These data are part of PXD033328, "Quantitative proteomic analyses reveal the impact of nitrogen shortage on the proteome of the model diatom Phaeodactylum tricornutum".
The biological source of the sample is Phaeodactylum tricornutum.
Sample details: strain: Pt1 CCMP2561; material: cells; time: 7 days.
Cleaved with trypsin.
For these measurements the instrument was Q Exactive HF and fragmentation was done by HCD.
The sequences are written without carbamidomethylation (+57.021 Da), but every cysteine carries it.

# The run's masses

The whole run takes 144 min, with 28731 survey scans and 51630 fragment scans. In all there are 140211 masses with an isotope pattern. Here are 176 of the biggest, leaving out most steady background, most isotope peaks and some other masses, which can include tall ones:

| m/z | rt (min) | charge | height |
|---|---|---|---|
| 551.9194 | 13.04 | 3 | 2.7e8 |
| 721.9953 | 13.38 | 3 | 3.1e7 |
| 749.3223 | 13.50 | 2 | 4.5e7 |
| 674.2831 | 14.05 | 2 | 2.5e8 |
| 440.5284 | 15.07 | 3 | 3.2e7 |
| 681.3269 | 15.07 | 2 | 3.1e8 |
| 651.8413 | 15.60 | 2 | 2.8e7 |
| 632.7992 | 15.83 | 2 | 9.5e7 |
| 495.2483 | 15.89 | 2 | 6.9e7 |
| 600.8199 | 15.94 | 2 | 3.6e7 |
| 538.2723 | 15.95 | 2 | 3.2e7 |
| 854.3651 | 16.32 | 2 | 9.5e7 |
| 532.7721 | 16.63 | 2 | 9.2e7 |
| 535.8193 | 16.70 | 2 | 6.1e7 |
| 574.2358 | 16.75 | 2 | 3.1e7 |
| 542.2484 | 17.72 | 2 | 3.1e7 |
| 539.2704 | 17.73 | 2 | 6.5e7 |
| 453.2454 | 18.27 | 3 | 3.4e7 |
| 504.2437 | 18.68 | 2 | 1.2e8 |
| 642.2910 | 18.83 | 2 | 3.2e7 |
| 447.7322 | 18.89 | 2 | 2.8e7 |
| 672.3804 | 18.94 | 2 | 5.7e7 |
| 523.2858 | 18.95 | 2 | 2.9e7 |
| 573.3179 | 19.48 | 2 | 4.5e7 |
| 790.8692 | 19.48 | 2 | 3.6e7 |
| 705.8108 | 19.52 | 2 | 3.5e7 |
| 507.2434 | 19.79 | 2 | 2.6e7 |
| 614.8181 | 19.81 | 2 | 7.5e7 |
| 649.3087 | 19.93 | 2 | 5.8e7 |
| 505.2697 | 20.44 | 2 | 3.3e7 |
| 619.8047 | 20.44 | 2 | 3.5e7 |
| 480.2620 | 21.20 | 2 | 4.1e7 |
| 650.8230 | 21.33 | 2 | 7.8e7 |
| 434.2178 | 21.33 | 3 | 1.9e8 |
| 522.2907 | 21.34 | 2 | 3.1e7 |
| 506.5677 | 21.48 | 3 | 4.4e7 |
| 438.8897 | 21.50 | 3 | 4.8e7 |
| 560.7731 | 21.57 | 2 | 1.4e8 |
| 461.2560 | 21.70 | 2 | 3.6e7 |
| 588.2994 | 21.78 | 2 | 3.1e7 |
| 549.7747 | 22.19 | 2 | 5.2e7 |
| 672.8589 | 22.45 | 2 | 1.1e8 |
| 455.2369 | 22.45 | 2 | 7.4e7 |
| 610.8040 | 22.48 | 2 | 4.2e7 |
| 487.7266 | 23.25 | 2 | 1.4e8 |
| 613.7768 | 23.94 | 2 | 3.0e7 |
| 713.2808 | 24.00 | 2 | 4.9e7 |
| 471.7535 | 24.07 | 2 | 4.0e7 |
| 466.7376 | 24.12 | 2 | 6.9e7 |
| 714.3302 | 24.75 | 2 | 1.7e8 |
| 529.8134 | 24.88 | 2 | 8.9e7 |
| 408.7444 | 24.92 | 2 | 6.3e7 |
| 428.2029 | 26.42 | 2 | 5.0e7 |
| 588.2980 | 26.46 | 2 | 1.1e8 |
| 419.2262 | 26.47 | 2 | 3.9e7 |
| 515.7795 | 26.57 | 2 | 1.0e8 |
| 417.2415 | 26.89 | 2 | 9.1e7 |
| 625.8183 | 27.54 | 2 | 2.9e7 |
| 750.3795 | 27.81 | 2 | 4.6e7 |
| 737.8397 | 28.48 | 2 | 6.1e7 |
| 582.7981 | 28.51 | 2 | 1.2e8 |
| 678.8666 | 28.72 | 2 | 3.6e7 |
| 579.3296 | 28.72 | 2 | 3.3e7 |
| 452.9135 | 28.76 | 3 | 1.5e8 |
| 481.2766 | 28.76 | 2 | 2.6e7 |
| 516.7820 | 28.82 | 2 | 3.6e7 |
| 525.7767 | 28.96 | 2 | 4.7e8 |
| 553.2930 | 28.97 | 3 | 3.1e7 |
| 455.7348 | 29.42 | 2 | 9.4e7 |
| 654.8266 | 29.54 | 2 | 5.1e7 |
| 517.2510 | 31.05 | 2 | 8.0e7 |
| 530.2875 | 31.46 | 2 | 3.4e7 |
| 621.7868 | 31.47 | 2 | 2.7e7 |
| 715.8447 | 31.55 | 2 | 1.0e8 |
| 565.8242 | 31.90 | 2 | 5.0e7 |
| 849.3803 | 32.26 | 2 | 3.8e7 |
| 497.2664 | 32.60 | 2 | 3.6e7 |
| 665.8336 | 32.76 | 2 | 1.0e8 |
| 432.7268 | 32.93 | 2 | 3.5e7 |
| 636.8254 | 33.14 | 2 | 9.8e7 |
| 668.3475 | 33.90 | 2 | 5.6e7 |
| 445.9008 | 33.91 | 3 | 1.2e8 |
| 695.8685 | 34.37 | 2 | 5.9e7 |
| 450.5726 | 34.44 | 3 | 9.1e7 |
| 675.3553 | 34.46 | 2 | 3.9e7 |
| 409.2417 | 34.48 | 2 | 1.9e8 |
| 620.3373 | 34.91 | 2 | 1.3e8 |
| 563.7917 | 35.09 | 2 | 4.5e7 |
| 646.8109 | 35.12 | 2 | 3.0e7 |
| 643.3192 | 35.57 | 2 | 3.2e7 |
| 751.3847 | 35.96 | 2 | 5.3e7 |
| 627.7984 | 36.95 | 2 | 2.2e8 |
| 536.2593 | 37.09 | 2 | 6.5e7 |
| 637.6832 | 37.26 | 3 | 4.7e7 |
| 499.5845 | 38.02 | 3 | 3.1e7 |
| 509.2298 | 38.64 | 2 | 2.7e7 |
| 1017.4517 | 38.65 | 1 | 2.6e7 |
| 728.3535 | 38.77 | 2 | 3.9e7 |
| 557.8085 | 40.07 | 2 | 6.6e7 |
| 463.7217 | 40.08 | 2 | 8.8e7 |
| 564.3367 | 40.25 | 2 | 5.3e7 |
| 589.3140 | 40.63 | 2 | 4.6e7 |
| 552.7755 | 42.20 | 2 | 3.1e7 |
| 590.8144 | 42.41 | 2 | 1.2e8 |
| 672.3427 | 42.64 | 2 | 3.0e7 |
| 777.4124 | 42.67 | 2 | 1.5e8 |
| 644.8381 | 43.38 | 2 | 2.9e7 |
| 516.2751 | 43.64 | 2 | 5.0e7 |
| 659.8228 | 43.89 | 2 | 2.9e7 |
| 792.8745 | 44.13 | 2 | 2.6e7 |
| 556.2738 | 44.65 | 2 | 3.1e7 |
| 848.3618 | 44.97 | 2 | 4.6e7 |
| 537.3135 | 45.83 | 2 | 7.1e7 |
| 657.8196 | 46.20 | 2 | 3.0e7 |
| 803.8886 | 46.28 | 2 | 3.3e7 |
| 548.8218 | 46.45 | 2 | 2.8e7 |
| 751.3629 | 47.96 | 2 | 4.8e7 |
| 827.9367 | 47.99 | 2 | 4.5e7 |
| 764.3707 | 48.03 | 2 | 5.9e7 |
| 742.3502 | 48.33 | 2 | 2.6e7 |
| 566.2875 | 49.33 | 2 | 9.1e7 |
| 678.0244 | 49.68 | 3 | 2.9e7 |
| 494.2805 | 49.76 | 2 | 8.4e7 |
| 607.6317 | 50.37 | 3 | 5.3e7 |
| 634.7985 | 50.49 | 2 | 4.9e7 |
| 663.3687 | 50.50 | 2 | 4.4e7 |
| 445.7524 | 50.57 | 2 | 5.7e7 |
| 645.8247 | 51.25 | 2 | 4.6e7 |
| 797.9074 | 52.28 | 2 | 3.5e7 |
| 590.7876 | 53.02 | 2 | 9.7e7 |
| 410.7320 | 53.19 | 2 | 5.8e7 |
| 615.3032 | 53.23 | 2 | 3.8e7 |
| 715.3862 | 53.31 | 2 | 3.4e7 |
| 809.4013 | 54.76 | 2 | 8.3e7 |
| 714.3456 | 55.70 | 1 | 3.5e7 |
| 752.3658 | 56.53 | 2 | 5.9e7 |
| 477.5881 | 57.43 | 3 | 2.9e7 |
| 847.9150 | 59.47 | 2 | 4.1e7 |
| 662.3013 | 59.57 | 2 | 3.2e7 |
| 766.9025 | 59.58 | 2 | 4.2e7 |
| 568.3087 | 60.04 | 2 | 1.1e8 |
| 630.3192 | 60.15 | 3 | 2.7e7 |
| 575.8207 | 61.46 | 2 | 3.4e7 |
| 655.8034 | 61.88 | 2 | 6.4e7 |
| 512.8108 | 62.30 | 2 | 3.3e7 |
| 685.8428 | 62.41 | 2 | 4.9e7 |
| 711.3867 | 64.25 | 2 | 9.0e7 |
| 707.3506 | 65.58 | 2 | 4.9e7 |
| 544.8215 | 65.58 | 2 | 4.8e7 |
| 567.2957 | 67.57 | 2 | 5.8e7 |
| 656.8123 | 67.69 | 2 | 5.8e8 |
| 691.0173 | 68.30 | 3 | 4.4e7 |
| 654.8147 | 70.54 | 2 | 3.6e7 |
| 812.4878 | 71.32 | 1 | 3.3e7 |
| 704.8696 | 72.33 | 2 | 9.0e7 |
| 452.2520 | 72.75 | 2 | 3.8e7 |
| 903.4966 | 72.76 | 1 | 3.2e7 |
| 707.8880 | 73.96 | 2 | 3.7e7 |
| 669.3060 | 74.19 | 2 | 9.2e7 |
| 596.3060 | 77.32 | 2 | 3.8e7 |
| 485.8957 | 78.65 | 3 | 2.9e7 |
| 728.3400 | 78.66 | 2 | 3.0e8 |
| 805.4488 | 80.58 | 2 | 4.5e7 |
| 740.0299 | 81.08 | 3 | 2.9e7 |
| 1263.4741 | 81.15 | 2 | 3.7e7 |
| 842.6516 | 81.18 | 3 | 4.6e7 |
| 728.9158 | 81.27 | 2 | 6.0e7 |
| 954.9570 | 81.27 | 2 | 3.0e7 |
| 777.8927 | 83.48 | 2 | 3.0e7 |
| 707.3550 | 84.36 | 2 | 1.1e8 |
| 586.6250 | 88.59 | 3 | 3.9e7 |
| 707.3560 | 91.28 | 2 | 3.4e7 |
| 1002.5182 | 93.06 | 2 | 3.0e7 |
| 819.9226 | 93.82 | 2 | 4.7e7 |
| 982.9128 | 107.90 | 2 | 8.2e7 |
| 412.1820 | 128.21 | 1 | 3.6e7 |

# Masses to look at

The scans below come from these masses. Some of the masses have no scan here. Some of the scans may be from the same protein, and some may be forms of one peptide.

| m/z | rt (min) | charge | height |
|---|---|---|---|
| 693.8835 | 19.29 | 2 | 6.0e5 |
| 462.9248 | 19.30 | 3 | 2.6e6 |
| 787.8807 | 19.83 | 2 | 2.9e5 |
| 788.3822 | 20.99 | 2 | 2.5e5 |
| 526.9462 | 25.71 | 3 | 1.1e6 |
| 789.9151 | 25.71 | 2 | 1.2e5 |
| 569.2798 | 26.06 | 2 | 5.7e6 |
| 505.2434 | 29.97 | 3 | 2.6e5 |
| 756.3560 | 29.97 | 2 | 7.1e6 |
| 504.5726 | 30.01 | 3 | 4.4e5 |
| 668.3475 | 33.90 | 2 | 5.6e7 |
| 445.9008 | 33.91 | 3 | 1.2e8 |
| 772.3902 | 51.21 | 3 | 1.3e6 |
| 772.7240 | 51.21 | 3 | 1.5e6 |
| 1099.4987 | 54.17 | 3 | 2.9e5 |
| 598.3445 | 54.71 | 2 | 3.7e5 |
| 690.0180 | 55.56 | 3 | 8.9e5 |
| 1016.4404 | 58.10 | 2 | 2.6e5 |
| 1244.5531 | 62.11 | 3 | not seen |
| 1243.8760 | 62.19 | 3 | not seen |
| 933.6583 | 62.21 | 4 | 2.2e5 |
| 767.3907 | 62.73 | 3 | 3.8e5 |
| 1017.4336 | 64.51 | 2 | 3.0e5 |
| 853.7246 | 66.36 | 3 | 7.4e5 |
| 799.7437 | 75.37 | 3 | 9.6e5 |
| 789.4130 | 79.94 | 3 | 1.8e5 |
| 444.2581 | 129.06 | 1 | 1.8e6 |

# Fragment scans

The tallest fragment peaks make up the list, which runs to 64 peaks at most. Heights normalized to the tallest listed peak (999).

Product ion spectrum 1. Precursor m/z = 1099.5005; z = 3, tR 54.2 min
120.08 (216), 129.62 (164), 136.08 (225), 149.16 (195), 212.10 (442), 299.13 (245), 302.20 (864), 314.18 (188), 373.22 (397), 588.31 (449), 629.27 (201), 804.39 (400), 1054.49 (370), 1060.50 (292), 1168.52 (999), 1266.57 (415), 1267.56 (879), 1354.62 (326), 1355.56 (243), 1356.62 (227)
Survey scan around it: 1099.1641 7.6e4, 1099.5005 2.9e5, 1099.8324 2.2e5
Explained peaks:
y3 +PTR	373.22
y5 +TN	588.31
y7 +TD	804.39
y9 +SY	1054.49
y10 +N	1168.52
y12 +SV	1354.62
b12	1266.57
NP internal	212.10
SNP internal	299.13
Imm-F	120.08
Imm-Y	136.08
Candidate sequences:
  LHEASNNIDASNPNSFTESVNSYTDTNPTR at M+1 [55%]
  other [45%]
Protein: Secreted protein (PHATR_46711, B5Y3J5), if the peptide is right

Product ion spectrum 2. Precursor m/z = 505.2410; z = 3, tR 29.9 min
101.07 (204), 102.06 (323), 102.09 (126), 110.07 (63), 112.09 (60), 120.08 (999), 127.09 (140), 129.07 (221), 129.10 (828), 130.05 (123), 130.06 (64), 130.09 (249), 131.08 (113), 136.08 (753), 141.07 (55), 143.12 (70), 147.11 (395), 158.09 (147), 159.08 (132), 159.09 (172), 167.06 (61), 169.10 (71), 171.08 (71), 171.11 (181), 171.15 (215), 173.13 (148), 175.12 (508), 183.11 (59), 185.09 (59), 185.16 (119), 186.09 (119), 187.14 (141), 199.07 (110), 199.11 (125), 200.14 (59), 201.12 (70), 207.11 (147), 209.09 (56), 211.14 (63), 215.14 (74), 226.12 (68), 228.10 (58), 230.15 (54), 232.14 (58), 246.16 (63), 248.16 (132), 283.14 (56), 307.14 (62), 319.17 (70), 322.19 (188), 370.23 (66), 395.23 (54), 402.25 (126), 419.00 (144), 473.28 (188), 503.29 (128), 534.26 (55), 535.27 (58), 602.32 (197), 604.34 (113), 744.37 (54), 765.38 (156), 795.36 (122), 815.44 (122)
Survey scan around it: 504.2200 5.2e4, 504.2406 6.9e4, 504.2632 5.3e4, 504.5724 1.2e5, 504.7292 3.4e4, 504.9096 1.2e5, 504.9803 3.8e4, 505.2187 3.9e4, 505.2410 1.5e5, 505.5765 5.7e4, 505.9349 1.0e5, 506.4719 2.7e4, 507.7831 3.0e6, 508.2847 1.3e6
Explained peaks:
y1 +R	175.12
y2 +A	246.16
y4 +NL	473.28
y5 +E	602.32
y6 +Y	765.38
b2 +GA	129.07
b3 +G	186.09
a2	101.07
a3	158.09
Imm-E	102.06
Imm-R-NH3	112.09
Imm-Y	136.08
Candidate sequences:
  GAGASSASSAYENLAR at M+2 [90%]
Protein: Secreted protein (PHATR_46711, B5Y3J5)

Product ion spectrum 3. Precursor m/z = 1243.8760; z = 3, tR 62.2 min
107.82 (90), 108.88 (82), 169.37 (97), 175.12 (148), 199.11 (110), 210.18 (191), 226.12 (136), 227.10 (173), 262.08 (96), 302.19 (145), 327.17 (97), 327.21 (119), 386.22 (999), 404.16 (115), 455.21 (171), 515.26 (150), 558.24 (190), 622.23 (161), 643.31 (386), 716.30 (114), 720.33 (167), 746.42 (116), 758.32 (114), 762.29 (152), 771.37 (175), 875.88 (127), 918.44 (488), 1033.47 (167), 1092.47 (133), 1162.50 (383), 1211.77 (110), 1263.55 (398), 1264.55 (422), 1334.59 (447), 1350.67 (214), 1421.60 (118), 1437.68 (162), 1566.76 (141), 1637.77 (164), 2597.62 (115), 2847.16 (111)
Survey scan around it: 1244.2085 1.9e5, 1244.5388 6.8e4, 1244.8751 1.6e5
Explained peaks:
y1 +R	175.12
y4 +GPG	386.22
y5 +E	515.26
y6 +Q	643.31
y7 +Q	771.37
y8 +F	918.44
y9 +D	1033.47
y10 +E	1162.50
y11 +T	1263.55
y12 +A	1334.59
y13 +S	1421.60
PE-CO internal	199.11
PE internal	227.10
NM[Oxidation] internal	262.08
PELD internal	455.21
PELDQH internal	720.33
y11 iso1	1264.55
Candidate sequences:
  GAIPELDQHGWENQNM[Oxidation]ATADNSATEDFQQEGPGR [90%]
Protein: WW domain-containing protein (PHATRDRAFT_40080, B7GAE9)

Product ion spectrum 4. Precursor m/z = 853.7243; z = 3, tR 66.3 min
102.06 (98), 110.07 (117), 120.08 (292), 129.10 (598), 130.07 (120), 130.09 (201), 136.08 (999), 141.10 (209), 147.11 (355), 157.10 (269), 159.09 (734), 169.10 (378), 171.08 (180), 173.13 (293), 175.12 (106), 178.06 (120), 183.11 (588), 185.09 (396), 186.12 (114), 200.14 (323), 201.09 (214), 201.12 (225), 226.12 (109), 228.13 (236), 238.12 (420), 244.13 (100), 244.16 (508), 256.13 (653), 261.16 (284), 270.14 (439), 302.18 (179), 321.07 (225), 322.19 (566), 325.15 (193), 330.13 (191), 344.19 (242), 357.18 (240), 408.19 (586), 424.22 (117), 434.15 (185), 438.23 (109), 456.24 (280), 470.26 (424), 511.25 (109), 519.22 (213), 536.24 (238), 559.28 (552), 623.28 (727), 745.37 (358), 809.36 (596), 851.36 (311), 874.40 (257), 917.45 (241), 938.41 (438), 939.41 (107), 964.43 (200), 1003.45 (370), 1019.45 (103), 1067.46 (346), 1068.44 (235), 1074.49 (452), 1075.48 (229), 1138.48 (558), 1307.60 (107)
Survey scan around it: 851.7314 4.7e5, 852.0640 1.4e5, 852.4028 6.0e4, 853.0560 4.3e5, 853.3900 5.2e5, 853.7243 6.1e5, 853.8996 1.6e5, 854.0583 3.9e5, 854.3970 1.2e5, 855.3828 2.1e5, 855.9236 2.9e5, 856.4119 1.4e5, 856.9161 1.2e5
Explained peaks:
y1 +K	147.11
y2 +N	261.16
y3 +M[Oxidation]	408.19
y4 +Q	536.24
y5 +S	623.28
y6 +W	809.36
y7 +E	938.41
y8 +E	1067.46
y9 +A	1138.48
b2 +VT	201.12
b5 +SPA	456.24
y1-H2O	129.10
y1-NH3	130.09
y2-NH3	244.13
y3-CH4SO	344.19
y4-NH3	519.22
y5-CH4SO	559.28
y6-CH4SO	745.37
y7-CH4SO	874.40
y8-CH4SO	1003.45
b2-H2O	183.11
b3-H2O	270.14
b5-H2O	438.23
a2	173.13
PA-CO internal	141.10
SP-CO internal	157.10
PA internal	169.10
SP internal	185.09
NL-CO internal	200.14
AE internal	201.09
NL internal	228.13
SPA-H2O internal	238.12
SPA internal	256.13
AEE internal	330.13
TSPA internal	357.18
PAPSA internal	424.22
PAPSAS internal	511.25
Imm-E	102.06
Imm-Y	136.08
Imm-W	159.09
Candidate sequences:
  VTSPAPSASSSYGNLAEEWSQM[Oxidation]NK at M+2 [90%]
Protein: Secreted protein (PHATR_46711, B5Y3J5)

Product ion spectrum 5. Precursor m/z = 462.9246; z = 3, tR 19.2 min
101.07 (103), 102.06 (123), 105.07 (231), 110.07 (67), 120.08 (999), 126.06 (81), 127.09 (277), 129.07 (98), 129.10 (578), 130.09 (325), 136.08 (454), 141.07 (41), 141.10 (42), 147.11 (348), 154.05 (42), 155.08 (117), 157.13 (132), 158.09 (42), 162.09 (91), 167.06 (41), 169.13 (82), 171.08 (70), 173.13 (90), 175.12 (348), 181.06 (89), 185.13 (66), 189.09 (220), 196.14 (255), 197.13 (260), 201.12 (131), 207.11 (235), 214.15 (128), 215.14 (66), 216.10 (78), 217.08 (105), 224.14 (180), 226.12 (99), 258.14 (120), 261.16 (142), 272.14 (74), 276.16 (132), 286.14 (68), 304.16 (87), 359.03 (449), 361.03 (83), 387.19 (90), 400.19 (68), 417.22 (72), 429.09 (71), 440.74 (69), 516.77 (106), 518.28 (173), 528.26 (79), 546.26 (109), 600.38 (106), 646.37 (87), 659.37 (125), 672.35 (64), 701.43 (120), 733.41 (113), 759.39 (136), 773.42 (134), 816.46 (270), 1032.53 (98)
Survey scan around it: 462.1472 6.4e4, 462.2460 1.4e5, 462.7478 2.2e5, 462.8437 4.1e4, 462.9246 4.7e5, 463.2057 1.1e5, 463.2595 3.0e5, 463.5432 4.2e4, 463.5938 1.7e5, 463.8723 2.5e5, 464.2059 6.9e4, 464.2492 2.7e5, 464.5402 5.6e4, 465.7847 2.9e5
Explained peaks:
y1 +K	147.11
y5	600.38
y6 +T	701.43
y7 +D	816.46
y9 +SE	1032.53
y9^2	516.77
y1-H2O	129.10
y1-NH3	130.09
b2-H2O	224.14
a1	101.07
a2	214.15
Imm-E	102.06
Candidate sequences:
  QLISEDTTRPVK [90%]
Protein: WW domain-containing protein (PHATRDRAFT_40080, B7GAE9)

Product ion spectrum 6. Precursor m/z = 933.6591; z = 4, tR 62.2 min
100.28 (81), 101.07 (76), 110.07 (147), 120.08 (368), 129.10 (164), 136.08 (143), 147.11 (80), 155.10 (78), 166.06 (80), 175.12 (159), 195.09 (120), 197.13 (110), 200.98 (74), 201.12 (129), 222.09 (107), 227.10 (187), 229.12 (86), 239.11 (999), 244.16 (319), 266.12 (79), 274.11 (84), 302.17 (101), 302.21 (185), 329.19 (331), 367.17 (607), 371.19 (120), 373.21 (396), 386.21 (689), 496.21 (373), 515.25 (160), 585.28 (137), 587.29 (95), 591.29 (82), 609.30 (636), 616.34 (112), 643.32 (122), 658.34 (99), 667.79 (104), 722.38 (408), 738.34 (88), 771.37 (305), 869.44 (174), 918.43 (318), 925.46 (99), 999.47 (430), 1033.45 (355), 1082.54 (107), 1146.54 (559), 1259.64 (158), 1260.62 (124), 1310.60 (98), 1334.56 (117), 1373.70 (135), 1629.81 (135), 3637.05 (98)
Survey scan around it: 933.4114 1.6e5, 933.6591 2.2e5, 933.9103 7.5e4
Explained peaks:
y1 +R	175.12
y3 +PG	329.19
y4 +G	386.21
y5 +E	515.25
y6 +Q	643.32
y7 +Q	771.37
y8 +F	918.43
y9 +D	1033.45
y12 +ATE	1334.56
y12^2	667.79
a2	101.07
Imm-H	110.07
Imm-F	120.08
Candidate sequences:
  GAIPELDQHGWENQNM[Oxidation]ATADNSATEDFQQEGPGR at M+2 [45%]
  other [55%]
Protein: WW domain-containing protein (PHATRDRAFT_40080, B7GAE9), if the peptide is right

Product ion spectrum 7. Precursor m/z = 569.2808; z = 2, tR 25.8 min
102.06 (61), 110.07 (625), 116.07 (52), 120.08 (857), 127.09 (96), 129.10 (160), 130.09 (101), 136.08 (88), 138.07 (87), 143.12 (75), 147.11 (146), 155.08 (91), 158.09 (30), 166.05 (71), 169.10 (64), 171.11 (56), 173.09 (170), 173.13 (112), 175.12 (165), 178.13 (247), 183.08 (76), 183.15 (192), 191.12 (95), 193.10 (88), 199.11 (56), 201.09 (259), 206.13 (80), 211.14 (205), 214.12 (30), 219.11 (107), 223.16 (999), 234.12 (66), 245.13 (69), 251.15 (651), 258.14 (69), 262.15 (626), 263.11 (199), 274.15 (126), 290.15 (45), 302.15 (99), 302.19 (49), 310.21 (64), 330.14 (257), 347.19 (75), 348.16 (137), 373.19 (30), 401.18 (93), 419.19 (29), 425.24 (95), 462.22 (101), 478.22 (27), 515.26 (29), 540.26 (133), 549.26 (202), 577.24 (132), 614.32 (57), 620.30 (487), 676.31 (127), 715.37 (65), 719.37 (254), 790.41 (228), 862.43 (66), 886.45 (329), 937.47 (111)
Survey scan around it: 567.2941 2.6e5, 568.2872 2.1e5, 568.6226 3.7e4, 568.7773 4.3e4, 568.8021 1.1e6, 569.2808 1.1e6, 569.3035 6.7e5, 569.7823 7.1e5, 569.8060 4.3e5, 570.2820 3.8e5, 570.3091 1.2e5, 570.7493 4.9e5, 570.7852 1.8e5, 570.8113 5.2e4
Explained peaks:
y1 +R	175.12
y2 +S	262.15
y4 +TD	478.22
y5 +A	549.26
y6 +A	620.30
y7 +V	719.37
y8 +A	790.41
y9 +F	937.47
b2 +EA	201.09
b3 +F	348.16
b4 +A	419.19
y1-NH3	158.09
y2-NH3	245.13
b2-H2O	183.08
b3-H2O	330.14
b4-H2O	401.18
a1	102.06
a2	173.09
AFA internal	290.15
Imm-F	120.08
Candidate sequences:
  EAFAVAATDSR [99%]
Protein: Secreted protein (PHATR_46711, B5Y3J5)
Likely co-fragmented peptide: HLPIVDDAEK, charge 2, m/z 568.80; its peaks: y1 147.11, b2 251.15, y3 347.19, y4 462.22, y5 577.24, y6 676.31, y8 886.45

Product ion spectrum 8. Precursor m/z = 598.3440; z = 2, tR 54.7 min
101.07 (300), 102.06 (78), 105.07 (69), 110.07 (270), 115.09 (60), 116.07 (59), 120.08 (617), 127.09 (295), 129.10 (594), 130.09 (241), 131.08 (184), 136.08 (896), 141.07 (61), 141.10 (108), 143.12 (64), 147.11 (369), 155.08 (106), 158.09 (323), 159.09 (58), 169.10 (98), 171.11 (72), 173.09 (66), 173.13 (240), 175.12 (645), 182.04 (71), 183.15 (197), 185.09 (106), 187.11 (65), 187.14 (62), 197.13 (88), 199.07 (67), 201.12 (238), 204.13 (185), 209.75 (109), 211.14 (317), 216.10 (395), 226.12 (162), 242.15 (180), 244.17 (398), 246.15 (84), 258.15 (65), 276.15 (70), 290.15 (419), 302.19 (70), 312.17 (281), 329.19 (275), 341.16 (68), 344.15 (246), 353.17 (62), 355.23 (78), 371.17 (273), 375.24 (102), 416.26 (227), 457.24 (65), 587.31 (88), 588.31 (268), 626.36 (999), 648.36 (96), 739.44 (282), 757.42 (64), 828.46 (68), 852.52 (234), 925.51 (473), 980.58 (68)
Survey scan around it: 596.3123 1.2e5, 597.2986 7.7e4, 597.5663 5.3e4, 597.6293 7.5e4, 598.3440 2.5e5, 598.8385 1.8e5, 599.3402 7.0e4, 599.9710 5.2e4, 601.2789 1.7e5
Explained peaks:
y1 +R	175.12
y3 +PG	329.19
y6 +PSI	626.36
y7 +L	739.44
y8 +L	852.52
y9 +Q	980.58
b2 +SQ	216.10
b3 +Q	344.15
b4 +L	457.24
y1-NH3	158.09
y3-NH3	312.17
b2-NH3	199.07
QLL internal	355.23
Imm-Q	101.07
Candidate sequences:
  SQQLLPSIPGR [99%]
Protein: Secreted protein (PHATR_46711, B5Y3J5)

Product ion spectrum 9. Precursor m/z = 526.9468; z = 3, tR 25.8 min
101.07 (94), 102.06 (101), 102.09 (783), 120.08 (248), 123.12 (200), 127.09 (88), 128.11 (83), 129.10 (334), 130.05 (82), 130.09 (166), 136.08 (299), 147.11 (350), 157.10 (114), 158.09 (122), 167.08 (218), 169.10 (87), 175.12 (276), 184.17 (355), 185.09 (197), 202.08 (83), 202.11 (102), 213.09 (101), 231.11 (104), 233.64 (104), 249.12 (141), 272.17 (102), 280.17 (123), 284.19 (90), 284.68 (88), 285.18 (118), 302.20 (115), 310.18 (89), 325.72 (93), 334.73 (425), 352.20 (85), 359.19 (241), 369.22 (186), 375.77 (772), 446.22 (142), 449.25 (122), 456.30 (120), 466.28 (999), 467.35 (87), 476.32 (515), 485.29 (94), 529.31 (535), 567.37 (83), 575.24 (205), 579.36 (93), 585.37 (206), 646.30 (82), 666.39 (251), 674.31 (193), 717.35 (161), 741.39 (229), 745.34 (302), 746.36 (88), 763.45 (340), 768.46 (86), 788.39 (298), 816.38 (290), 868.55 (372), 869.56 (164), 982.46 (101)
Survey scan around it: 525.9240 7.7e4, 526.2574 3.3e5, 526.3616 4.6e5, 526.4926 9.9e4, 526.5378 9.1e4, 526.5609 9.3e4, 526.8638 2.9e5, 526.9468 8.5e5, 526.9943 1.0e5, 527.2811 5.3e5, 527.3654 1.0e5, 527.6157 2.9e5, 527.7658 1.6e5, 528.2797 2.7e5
Explained peaks:
y1 +R	175.12
y2 +P	272.17
y3 +P	369.22
y4 +P	466.28
y4^2	233.64
y5 +L	579.36
y6 +S	666.39
y7 +P	763.45
b5	575.24
b6 +V	674.31
b7 +A	745.34
b8 +A	816.38
y1-NH3	158.09
y3-NH3	352.20
y4-NH3	449.25
b10-H2O	982.46
a7	717.35
a8	788.39
Imm-E	102.06
Candidate sequences:
  SRDSEVAAPSLPPPR [99%]
Protein: Secreted protein (PHATR_46711, B5Y3J5)

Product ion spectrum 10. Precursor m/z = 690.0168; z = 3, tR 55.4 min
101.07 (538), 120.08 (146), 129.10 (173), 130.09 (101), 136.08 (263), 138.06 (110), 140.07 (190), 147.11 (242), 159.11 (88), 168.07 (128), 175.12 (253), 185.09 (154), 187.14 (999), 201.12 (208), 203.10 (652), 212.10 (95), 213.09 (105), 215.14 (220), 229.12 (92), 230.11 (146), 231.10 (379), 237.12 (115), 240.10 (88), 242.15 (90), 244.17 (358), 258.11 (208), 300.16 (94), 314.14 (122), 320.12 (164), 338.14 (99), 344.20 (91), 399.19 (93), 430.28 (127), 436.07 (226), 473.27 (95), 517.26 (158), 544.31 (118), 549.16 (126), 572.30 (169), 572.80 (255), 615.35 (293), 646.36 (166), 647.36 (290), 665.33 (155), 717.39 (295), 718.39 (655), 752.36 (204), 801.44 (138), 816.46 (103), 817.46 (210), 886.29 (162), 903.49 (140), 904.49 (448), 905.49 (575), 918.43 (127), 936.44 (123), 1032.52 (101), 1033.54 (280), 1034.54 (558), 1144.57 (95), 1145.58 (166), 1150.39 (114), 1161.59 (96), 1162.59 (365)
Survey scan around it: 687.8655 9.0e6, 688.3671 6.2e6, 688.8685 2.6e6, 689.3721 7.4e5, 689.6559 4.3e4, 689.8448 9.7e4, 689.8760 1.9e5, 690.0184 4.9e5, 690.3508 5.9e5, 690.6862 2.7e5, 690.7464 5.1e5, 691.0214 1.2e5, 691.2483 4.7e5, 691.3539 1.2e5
Explained peaks:
y1 +K	147.11
y2 +P	244.17
y5 +GAT	473.27
y6 +A	544.31
y7 +A	615.35
y9 +SV	801.44
b2 +LD	229.12
b6	665.33
b7 +S	752.36
b9 +PS	936.44
y1-H2O	129.10
y1-NH3	130.09
b9-H2O	918.43
a2	201.12
Candidate sequences:
  LDIDHASPSLAM[Oxidation]SVAAGATPK [99%]
Protein: Secreted protein (PHATR_46711, B5Y3J5)

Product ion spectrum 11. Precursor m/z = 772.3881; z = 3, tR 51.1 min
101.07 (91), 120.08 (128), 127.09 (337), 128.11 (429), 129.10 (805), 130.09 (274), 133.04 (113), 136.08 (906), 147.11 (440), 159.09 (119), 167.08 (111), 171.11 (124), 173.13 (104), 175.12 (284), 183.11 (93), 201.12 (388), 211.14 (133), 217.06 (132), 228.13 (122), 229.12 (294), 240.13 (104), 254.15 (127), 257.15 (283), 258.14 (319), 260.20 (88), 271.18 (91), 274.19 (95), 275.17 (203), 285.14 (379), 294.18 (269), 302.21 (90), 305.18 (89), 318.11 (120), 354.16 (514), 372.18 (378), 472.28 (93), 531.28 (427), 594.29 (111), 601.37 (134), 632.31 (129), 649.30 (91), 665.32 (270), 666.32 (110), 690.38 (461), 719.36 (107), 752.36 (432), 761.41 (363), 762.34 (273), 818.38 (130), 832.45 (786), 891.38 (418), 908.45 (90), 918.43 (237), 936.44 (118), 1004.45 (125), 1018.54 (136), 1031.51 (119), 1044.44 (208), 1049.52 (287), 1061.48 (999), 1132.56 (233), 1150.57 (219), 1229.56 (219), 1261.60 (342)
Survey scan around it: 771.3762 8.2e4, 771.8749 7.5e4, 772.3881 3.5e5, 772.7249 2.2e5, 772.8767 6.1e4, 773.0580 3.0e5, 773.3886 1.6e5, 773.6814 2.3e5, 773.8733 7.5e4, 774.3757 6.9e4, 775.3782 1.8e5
Explained peaks:
y1 +K	147.11
y2 +Q	275.17
y7	690.38
y8 +A	761.41
y9 +A	832.45
y11 +SV	1018.54
b2 +LD	229.12
b5 +IDH	594.29
b6 +A	665.32
b7 +S	752.36
b9 +PS	936.44
b10 +L	1049.52
b11 +T	1150.57
b12^2 +M[Oxidation]	649.30
y1-H2O	129.10
y1-NH3	130.09
y2-NH3	258.14
b9-H2O	918.43
b10-H2O	1031.51
b11-H2O	1132.56
a2	201.12
a9	908.45
Imm-Q	101.07
Candidate sequences:
  LDIDHASPSLTM[Oxidation]SVAAGGTSIQK [99%]
Protein: Secreted protein (PHATR_46711, B5Y3J5)

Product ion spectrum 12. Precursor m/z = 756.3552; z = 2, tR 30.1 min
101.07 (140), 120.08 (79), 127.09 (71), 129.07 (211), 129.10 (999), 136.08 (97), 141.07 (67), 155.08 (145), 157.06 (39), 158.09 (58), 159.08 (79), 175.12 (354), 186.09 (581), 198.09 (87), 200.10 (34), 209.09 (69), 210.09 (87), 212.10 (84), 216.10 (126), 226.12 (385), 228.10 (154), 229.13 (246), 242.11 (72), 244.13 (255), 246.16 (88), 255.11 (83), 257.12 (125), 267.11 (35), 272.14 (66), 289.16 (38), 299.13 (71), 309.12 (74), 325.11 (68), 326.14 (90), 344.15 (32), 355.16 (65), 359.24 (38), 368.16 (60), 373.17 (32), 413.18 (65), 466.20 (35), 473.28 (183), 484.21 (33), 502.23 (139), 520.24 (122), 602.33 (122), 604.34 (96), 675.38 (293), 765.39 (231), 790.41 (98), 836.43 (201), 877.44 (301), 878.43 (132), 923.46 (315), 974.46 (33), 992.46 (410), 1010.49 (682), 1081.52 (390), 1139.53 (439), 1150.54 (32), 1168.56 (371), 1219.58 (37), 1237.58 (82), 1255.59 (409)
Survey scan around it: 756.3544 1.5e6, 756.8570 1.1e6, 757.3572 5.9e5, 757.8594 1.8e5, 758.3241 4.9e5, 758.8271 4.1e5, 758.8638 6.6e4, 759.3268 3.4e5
Explained peaks:
y1 +R	175.12
y2 +A	246.16
y3 +L	359.24
y4 +N	473.28
y5 +E	602.33
y6 +Y	765.39
y7 +A	836.43
y8 +S	923.46
y9 +S	1010.49
y10 +A	1081.52
y11 +S	1168.56
y12 +S	1255.59
b2 +GA	129.07
b3 +G	186.09
b4 +A	257.12
b5 +S	344.15
b7 +SA	502.23
y2-NH3	229.13
y11-H2O	1150.54
y12-H2O	1237.58
b5-H2O	326.14
b6-H2O	413.18
b7-H2O	484.21
a2	101.07
a3	158.09
AS-H2O internal	141.07
AS internal	159.08
GAS-H2O internal	198.09
AGA internal	200.10
GAS internal	216.10
Imm-Y	136.08
Candidate sequences:
  GAGASSASSAYENLAR [99%]
Protein: Secreted protein (PHATR_46711, B5Y3J5)

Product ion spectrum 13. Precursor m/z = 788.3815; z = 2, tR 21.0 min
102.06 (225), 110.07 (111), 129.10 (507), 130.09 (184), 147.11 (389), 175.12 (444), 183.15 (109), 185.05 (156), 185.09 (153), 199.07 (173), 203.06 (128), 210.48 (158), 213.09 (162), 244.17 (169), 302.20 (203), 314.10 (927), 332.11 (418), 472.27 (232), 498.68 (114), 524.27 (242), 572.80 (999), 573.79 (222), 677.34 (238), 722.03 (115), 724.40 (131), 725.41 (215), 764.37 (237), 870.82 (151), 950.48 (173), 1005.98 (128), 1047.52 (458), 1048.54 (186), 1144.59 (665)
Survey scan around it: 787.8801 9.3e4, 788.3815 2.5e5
Explained peaks:
y1 +K	147.11
y7	677.34
y8 +S	764.37
y10 +SV	950.48
y11 +P	1047.52
y11^2	524.27
y12 +P	1144.59
y12^2	572.80
b2 +DS	203.06
b3 +E	332.11
y1-H2O	129.10
y1-NH3	130.09
b2-H2O	185.05
b3-H2O	314.10
PS internal	185.09
Imm-E	102.06
Candidate sequences:
  DSEVPPSVSPTSASSK at M+1 [99%]
Protein: Secreted protein (PHATR_46711, B5Y3J5)

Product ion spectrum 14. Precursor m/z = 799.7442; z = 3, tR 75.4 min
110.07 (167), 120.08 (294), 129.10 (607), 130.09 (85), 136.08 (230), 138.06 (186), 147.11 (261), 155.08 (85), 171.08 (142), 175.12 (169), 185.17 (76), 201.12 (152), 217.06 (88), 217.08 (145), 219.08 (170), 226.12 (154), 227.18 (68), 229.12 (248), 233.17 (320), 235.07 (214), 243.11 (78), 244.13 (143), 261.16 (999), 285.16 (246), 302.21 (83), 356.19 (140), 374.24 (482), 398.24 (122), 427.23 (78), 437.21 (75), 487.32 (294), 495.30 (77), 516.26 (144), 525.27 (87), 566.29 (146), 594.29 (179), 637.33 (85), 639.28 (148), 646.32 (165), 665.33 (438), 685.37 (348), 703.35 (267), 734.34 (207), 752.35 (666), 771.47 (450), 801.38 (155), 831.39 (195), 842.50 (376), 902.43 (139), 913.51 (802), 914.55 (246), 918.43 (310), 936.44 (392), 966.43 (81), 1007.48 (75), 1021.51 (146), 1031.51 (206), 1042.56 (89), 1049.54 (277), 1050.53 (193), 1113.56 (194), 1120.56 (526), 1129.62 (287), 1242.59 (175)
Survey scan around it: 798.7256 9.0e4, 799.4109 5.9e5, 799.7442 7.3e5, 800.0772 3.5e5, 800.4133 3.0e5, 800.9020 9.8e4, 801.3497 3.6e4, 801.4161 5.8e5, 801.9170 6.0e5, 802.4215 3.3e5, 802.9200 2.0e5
Explained peaks:
y1 +K	147.11
y2 +N	261.16
y3 +L	374.24
y4 +L	487.32
y7 +GNL	771.47
y8 +A	842.50
y11 +SEA	1129.62
b2 +LD	229.12
b5 +IDH	594.29
b6 +A	665.33
b7 +S	752.35
b9 +PS	936.44
b10 +L	1049.54
b10^2	525.27
b11 +A	1120.56
y1-H2O	129.10
y1-NH3	130.09
y2-NH3	244.13
b7-H2O	734.34
b8-H2O	831.39
b9-H2O	918.43
b10-H2O	1031.51
b10-H2O^2	516.26
a2	201.12
a5	566.29
a6	637.33
M[Oxidation]S-H2O internal	217.06
SE internal	217.08
AM[Oxidation] internal	219.08
LL internal	227.18
M[Oxidation]S internal	235.07
AGN internal	243.11
GNL internal	285.16
AGNL internal	356.19
GNLL internal	398.24
IDHA internal	437.21
Imm-H	110.07
Candidate sequences:
  LDIDHASPSLAM[Oxidation]SEAAGNLLLNK at M+1 [99%]
Protein: Secreted protein (PHATR_46711, B5Y3J5)

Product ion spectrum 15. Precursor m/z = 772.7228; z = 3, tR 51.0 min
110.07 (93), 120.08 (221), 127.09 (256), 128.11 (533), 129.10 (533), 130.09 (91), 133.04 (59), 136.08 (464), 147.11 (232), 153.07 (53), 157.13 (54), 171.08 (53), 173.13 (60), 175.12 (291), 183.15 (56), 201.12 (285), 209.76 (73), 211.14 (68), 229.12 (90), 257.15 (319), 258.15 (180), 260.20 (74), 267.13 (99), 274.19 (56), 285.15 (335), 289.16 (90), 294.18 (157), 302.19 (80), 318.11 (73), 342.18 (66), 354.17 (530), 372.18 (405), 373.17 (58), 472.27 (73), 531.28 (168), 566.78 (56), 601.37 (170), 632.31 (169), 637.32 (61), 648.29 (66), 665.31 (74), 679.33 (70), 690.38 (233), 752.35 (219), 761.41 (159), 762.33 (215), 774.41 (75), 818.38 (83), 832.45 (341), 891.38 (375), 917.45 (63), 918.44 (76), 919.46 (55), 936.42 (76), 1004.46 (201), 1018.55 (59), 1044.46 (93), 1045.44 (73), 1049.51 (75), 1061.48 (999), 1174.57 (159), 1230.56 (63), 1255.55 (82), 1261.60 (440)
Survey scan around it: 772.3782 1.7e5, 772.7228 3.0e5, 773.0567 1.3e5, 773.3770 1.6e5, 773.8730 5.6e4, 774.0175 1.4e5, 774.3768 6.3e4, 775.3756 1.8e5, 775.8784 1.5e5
Explained peaks:
y1 +K	147.11
y7	690.38
y8 +A	761.41
y9 +A	832.45
y11 +SV	1018.55
b2 +LD	229.12
b6	665.31
b7 +S	752.35
b10 +PSL	1049.51
y1-H2O	129.10
y1-NH3	130.09
y2-NH3	258.15
b11-H2O^2	566.78
a2	201.12
Imm-H	110.07
Candidate sequences:
  LDIDHASPSLTM[Oxidation]SVAAGGTSIQK at M+1 [90%]
Protein: Secreted protein (PHATR_46711, B5Y3J5)

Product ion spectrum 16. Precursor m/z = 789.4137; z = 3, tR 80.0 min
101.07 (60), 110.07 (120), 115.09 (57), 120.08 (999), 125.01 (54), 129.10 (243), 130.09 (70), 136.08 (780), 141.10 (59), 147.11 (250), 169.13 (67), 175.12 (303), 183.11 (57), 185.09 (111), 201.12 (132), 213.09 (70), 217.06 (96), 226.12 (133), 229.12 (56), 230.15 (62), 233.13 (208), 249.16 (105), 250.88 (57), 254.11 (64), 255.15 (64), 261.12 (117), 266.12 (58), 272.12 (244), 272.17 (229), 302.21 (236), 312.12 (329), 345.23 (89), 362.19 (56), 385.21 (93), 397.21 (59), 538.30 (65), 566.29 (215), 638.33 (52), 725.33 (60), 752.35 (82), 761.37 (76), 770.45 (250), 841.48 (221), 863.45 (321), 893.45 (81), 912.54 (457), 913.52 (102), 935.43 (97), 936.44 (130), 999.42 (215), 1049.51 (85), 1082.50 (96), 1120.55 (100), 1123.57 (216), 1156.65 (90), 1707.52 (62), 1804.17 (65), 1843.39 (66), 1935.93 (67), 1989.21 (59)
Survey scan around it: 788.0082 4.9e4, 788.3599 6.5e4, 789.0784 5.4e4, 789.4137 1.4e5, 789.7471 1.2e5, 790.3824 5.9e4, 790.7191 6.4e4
Explained peaks:
y1 +R	175.12
y2 +P	272.17
y7	770.45
y8 +A	841.48
y9 +A	912.54
b2 +LD	229.12
b7	752.35
b9 +PS	936.44
b10 +L	1049.51
b11 +A	1120.55
y2-NH3	255.15
a2	201.12
SPS-H2O internal	254.11
SPS internal	272.12
SPSL internal	385.21
Imm-H	110.07
Candidate sequences:
  LDIDHASPSLAM[Oxidation]SVAAGNTLLPR at M+1 [90%]
Protein: Secreted protein (PHATR_46711, B5Y3J5)

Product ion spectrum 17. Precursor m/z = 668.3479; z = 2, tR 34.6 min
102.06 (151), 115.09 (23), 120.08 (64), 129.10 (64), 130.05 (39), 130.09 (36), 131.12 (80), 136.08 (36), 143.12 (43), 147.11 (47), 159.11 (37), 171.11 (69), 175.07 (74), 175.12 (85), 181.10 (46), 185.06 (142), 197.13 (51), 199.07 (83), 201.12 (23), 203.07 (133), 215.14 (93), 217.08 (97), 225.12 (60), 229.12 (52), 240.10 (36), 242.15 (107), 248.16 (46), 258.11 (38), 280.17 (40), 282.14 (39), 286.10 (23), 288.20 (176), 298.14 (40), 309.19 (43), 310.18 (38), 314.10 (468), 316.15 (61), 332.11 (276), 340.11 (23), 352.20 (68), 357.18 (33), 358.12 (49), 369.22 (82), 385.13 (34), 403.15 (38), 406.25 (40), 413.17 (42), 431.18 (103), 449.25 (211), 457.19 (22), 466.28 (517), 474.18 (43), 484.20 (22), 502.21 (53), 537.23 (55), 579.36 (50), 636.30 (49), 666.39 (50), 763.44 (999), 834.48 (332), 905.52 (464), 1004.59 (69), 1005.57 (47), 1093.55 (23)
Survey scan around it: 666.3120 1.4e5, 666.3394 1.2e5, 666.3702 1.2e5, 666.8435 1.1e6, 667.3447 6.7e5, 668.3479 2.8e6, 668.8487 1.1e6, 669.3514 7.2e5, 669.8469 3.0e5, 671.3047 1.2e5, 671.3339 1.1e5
Against scan 9, this peptide measures about 243.14 Da lighter. Shared peaks include scan 9's y1, y3, y4, y5, y6 and y7. Shifted by that mass: that scan's b5 to 332.11 (b3 here), b6 to 431.18 (b4 here), b7 to 502.21 (b5 here).
Explained peaks:
y1 +R	175.12
y3 +PP	369.22
y4 +P	466.28
y5 +L	579.36
y6 +S	666.39
y7 +P	763.44
y8 +A	834.48
y9 +A	905.52
y10 +V	1004.59
b2 +DS	203.07
b3 +E	332.11
b4 +V	431.18
b5 +A	502.21
y3-NH3	352.20
y4-NH3	449.25
b2-H2O	185.06
b3-H2O	314.10
b4-H2O	413.17
b5-H2O	484.20
a2	175.07
VA-CO internal	143.12
VA internal	171.11
SE-H2O internal	199.07
SL internal	201.12
SE internal	217.08
EV internal	229.12
VAA internal	242.15
SEV-H2O internal	298.14
SEV internal	316.15
Imm-E	102.06
Candidate sequences:
  DSEVAAPSLPPPR [99%]
Protein: Secreted protein (PHATR_46711, B5Y3J5)

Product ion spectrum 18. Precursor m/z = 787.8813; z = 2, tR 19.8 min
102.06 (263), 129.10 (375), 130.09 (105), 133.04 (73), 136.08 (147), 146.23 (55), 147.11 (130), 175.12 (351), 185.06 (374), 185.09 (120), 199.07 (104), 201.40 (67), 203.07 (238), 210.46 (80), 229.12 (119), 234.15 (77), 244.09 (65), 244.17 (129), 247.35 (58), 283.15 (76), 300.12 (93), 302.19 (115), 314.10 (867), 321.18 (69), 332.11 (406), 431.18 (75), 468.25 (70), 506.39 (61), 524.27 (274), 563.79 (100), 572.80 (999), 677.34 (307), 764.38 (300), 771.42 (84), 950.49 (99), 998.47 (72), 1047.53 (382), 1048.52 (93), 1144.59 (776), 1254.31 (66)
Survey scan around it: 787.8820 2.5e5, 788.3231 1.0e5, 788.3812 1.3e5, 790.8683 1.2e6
Explained peaks:
y1 +K	147.11
y2 +S	234.15
y3 +S	321.18
y7	677.34
y8 +S	764.38
y10 +SV	950.49
y11 +P	1047.53
y11^2	524.27
y12 +P	1144.59
y12^2	572.80
b2 +DS	203.07
b3 +E	332.11
b4 +V	431.18
y1-H2O	129.10
y1-NH3	130.09
y12-H2O^2	563.79
b2-H2O	185.06
b3-H2O	314.10
PS internal	185.09
EV internal	229.12
PPSVS internal	468.25
Imm-E	102.06
Candidate sequences:
  DSEVPPSVSPTSASSK [99%]
Protein: Secreted protein (PHATR_46711, B5Y3J5)

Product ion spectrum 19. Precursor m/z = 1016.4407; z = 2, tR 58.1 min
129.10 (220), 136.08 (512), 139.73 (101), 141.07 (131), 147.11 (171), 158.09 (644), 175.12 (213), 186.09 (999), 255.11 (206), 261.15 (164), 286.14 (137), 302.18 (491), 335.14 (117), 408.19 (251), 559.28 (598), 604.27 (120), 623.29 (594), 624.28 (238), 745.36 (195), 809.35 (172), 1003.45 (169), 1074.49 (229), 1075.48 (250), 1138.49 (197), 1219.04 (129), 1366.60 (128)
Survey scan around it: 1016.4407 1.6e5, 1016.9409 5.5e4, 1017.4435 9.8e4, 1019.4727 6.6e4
Explained peaks:
y1 +K	147.11
y2 +N	261.15
y3 +M[Oxidation]	408.19
y5 +SQ	623.29
y6 +W	809.35
y9 +AEE	1138.49
b2 +NA	186.09
y1-H2O	129.10
y5-CH4SO	559.28
y6-CH4SO	745.36
y8-CH4SO	1003.45
y9-CH4SO	1074.49
b3-H2O	255.11
a2	158.09
Imm-Y	136.08
y9-CH4SO iso1	1075.48
Candidate sequences:
  NASSSYGNLAEEWSQM[Oxidation]NK [90%]
Protein: Secreted protein (PHATR_46711, B5Y3J5)

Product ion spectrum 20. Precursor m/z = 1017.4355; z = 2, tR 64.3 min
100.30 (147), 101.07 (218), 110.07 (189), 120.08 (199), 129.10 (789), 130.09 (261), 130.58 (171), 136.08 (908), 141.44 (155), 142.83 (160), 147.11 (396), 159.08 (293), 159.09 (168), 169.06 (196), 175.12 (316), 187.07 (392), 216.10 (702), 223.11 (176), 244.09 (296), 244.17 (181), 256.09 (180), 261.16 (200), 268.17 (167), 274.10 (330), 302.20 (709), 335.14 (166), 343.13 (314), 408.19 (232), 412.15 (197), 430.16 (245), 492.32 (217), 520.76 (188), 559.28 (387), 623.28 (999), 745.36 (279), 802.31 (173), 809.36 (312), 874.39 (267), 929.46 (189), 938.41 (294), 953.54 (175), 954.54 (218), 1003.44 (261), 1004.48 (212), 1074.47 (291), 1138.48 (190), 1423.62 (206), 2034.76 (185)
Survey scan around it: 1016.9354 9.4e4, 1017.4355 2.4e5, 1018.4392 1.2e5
Explained peaks:
y1 +K	147.11
y2 +N	261.16
y3 +M[Oxidation]	408.19
y5 +SQ	623.28
y6 +W	809.36
y7 +E	938.41
y9 +AE	1138.48
b2 +N[Deamidated]A	187.07
b3 +S	274.10
y1-H2O	129.10
y1-NH3	130.09
y5-CH4SO	559.28
y6-CH4SO	745.36
b2-H2O	169.06
b3-H2O	256.09
b4-H2O	343.13
b5-H2O	430.16
a2	159.08
SQ internal	216.10
YGN internal	335.14
Imm-Q	101.07
Imm-Y	136.08
Imm-W	159.09
Candidate sequences:
  N[Deamidated]ASSSYGNLAEEWSQM[Oxidation]NK at M+1 [90%]
Protein: Secreted protein (PHATR_46711, B5Y3J5)

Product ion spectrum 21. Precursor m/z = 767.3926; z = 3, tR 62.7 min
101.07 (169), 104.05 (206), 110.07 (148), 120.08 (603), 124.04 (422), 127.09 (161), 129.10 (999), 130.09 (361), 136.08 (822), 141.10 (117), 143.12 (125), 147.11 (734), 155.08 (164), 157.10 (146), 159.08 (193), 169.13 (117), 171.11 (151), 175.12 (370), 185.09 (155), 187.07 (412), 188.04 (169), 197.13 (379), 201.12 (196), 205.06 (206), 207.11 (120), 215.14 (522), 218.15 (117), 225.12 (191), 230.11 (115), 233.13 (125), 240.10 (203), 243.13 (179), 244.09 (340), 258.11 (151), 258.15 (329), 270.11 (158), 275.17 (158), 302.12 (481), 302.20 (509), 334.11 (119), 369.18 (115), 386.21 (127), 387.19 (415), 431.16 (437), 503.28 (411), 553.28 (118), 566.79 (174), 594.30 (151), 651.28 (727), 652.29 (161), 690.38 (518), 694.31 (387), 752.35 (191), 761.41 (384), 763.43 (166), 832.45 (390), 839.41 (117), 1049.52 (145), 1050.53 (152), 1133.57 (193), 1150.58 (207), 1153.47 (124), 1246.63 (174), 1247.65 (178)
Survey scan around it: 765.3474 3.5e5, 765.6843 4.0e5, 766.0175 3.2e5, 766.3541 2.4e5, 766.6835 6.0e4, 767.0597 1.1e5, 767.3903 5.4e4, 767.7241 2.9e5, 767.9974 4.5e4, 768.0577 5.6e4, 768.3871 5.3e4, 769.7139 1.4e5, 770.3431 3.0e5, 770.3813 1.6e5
Explained peaks:
y1 +K	147.11
y2 +Q	275.17
y7	690.38
y8 +A	761.41
y9 +A	832.45
b5	594.30
b7 +AS	752.35
b10 +PSL	1049.52
b11 +T	1150.58
y1-H2O	129.10
y1-NH3	130.09
y2-NH3	258.15
b11-H2O^2	566.79
a2	201.12
Imm-Q	101.07
Imm-M	104.05
Imm-H	110.07
Candidate sequences:
  LDIDHASPSLTMSVAAGGTSIQK at M+1 [90%]
Protein: Secreted protein (PHATR_46711, B5Y3J5)

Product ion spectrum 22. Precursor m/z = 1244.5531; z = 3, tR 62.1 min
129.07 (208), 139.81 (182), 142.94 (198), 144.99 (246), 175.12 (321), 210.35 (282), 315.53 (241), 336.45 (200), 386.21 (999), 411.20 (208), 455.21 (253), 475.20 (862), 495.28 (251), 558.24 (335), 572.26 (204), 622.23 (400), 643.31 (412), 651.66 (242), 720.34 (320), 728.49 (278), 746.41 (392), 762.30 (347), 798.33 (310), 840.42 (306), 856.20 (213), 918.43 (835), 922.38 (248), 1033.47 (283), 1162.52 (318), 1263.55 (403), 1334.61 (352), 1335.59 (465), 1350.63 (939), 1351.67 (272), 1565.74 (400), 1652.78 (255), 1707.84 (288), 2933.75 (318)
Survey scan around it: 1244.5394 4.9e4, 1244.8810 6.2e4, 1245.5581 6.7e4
Explained peaks:
y1 +R	175.12
y4 +GPG	386.21
y6 +QE	643.31
y8 +FQ	918.43
y9 +D	1033.47
y10 +E	1162.52
y11 +T	1263.55
y12 +A	1334.61
b2 +GA	129.07
PELD internal	455.21
Candidate sequences:
  GAIPELDQHGWENQNM[Oxidation]ATADNSATEDFQQEGPGR at M+2 [75%]
  GAIPELDQHGWENQN[Deamidated]M[Oxidation]ATADNSATEDFQQEGPGR at M+1 [5%]
  GAIPELDQHGWEN[Deamidated]QNM[Oxidation]ATADNSATEDFQQEGPGR at M+1 [5%]
  other [15%]
Protein: WW domain-containing protein (PHATRDRAFT_40080, B7GAE9)

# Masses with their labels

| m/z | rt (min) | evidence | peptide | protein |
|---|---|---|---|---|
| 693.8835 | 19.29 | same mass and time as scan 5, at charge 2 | QLISEDTTRPVK | WW domain-containing protein (B7GAE9) |
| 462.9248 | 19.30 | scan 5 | QLISEDTTRPVK | WW domain-containing protein (B7GAE9) |
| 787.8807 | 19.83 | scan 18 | DSEVPPSVSPTSASSK | Secreted protein (B5Y3J5) |
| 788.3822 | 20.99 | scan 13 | DSEVPPSVSPTSASSK at M+1 | Secreted protein (B5Y3J5) |
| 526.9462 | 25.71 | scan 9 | SRDSEVAAPSLPPPR | Secreted protein (B5Y3J5) |
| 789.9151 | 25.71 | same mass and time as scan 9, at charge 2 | SRDSEVAAPSLPPPR | Secreted protein (B5Y3J5) |
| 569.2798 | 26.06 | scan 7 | EAFAVAATDSR | Secreted protein (B5Y3J5) |
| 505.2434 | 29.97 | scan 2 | GAGASSASSAYENLAR at M+2 | Secreted protein (B5Y3J5) |
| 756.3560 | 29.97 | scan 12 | GAGASSASSAYENLAR | Secreted protein (B5Y3J5) |
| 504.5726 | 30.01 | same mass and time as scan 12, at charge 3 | GAGASSASSAYENLAR | Secreted protein (B5Y3J5) |
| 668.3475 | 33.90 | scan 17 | DSEVAAPSLPPPR | Secreted protein (B5Y3J5) |
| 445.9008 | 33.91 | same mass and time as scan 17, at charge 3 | DSEVAAPSLPPPR | Secreted protein (B5Y3J5) |
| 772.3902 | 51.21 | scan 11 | LDIDHASPSLTM[Oxidation]SVAAGGTSIQK | Secreted protein (B5Y3J5) |
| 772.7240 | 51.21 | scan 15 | LDIDHASPSLTM[Oxidation]SVAAGGTSIQK at M+1 | Secreted protein (B5Y3J5) |
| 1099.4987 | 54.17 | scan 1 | LHEASNNIDASNPNSFTESVNSYTDTNPTR at M+1 (uncertain) | Secreted protein (B5Y3J5), if the peptide is right |
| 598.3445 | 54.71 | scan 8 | SQQLLPSIPGR | Secreted protein (B5Y3J5) |
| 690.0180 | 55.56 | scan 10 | LDIDHASPSLAM[Oxidation]SVAAGATPK | Secreted protein (B5Y3J5) |
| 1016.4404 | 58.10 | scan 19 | NASSSYGNLAEEWSQM[Oxidation]NK | Secreted protein (B5Y3J5) |
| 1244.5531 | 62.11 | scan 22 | GAIPELDQHGWENQNM[Oxidation]ATADNSATEDFQQEGPGR at M+2 (uncertain) | WW domain-containing protein (B7GAE9) |
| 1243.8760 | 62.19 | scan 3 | GAIPELDQHGWENQNM[Oxidation]ATADNSATEDFQQEGPGR | WW domain-containing protein (B7GAE9) |
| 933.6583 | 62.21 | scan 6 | GAIPELDQHGWENQNM[Oxidation]ATADNSATEDFQQEGPGR at M+2 (only a guess) | WW domain-containing protein (B7GAE9), if the peptide is right |
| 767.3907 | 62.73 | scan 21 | LDIDHASPSLTMSVAAGGTSIQK at M+1 | Secreted protein (B5Y3J5) |
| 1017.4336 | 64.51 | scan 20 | N[Deamidated]ASSSYGNLAEEWSQM[Oxidation]NK at M+1 | Secreted protein (B5Y3J5) |
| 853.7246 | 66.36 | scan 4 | VTSPAPSASSSYGNLAEEWSQM[Oxidation]NK at M+2 | Secreted protein (B5Y3J5) |
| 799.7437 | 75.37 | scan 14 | LDIDHASPSLAM[Oxidation]SEAAGNLLLNK at M+1 | Secreted protein (B5Y3J5) |
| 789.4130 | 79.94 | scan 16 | LDIDHASPSLAM[Oxidation]SVAAGNTLLPR at M+1 | Secreted protein (B5Y3J5) |
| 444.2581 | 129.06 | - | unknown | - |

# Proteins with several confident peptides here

- Scans 2, 4, 7, 8, 9, 10, 11, 12, 13, 14, 15, 16, 17, 18, 19, 20 and 21: 12 peptides of Secreted protein (PHATR_46711, B5Y3J5). These scans cover residues 94-104, 112-134, 163-183, 197-212, 222-237, 255-277, 357-379, 447-490 and 504-527 of its 640 residues. Scan 1 may belong here too.
- Scans 3, 5 and 22: 2 peptides of WW domain-containing protein (PHATRDRAFT_40080, B7GAE9). These scans cover residues 224-257 and 510-521 of its 743 residues. Scan 6 may belong here too.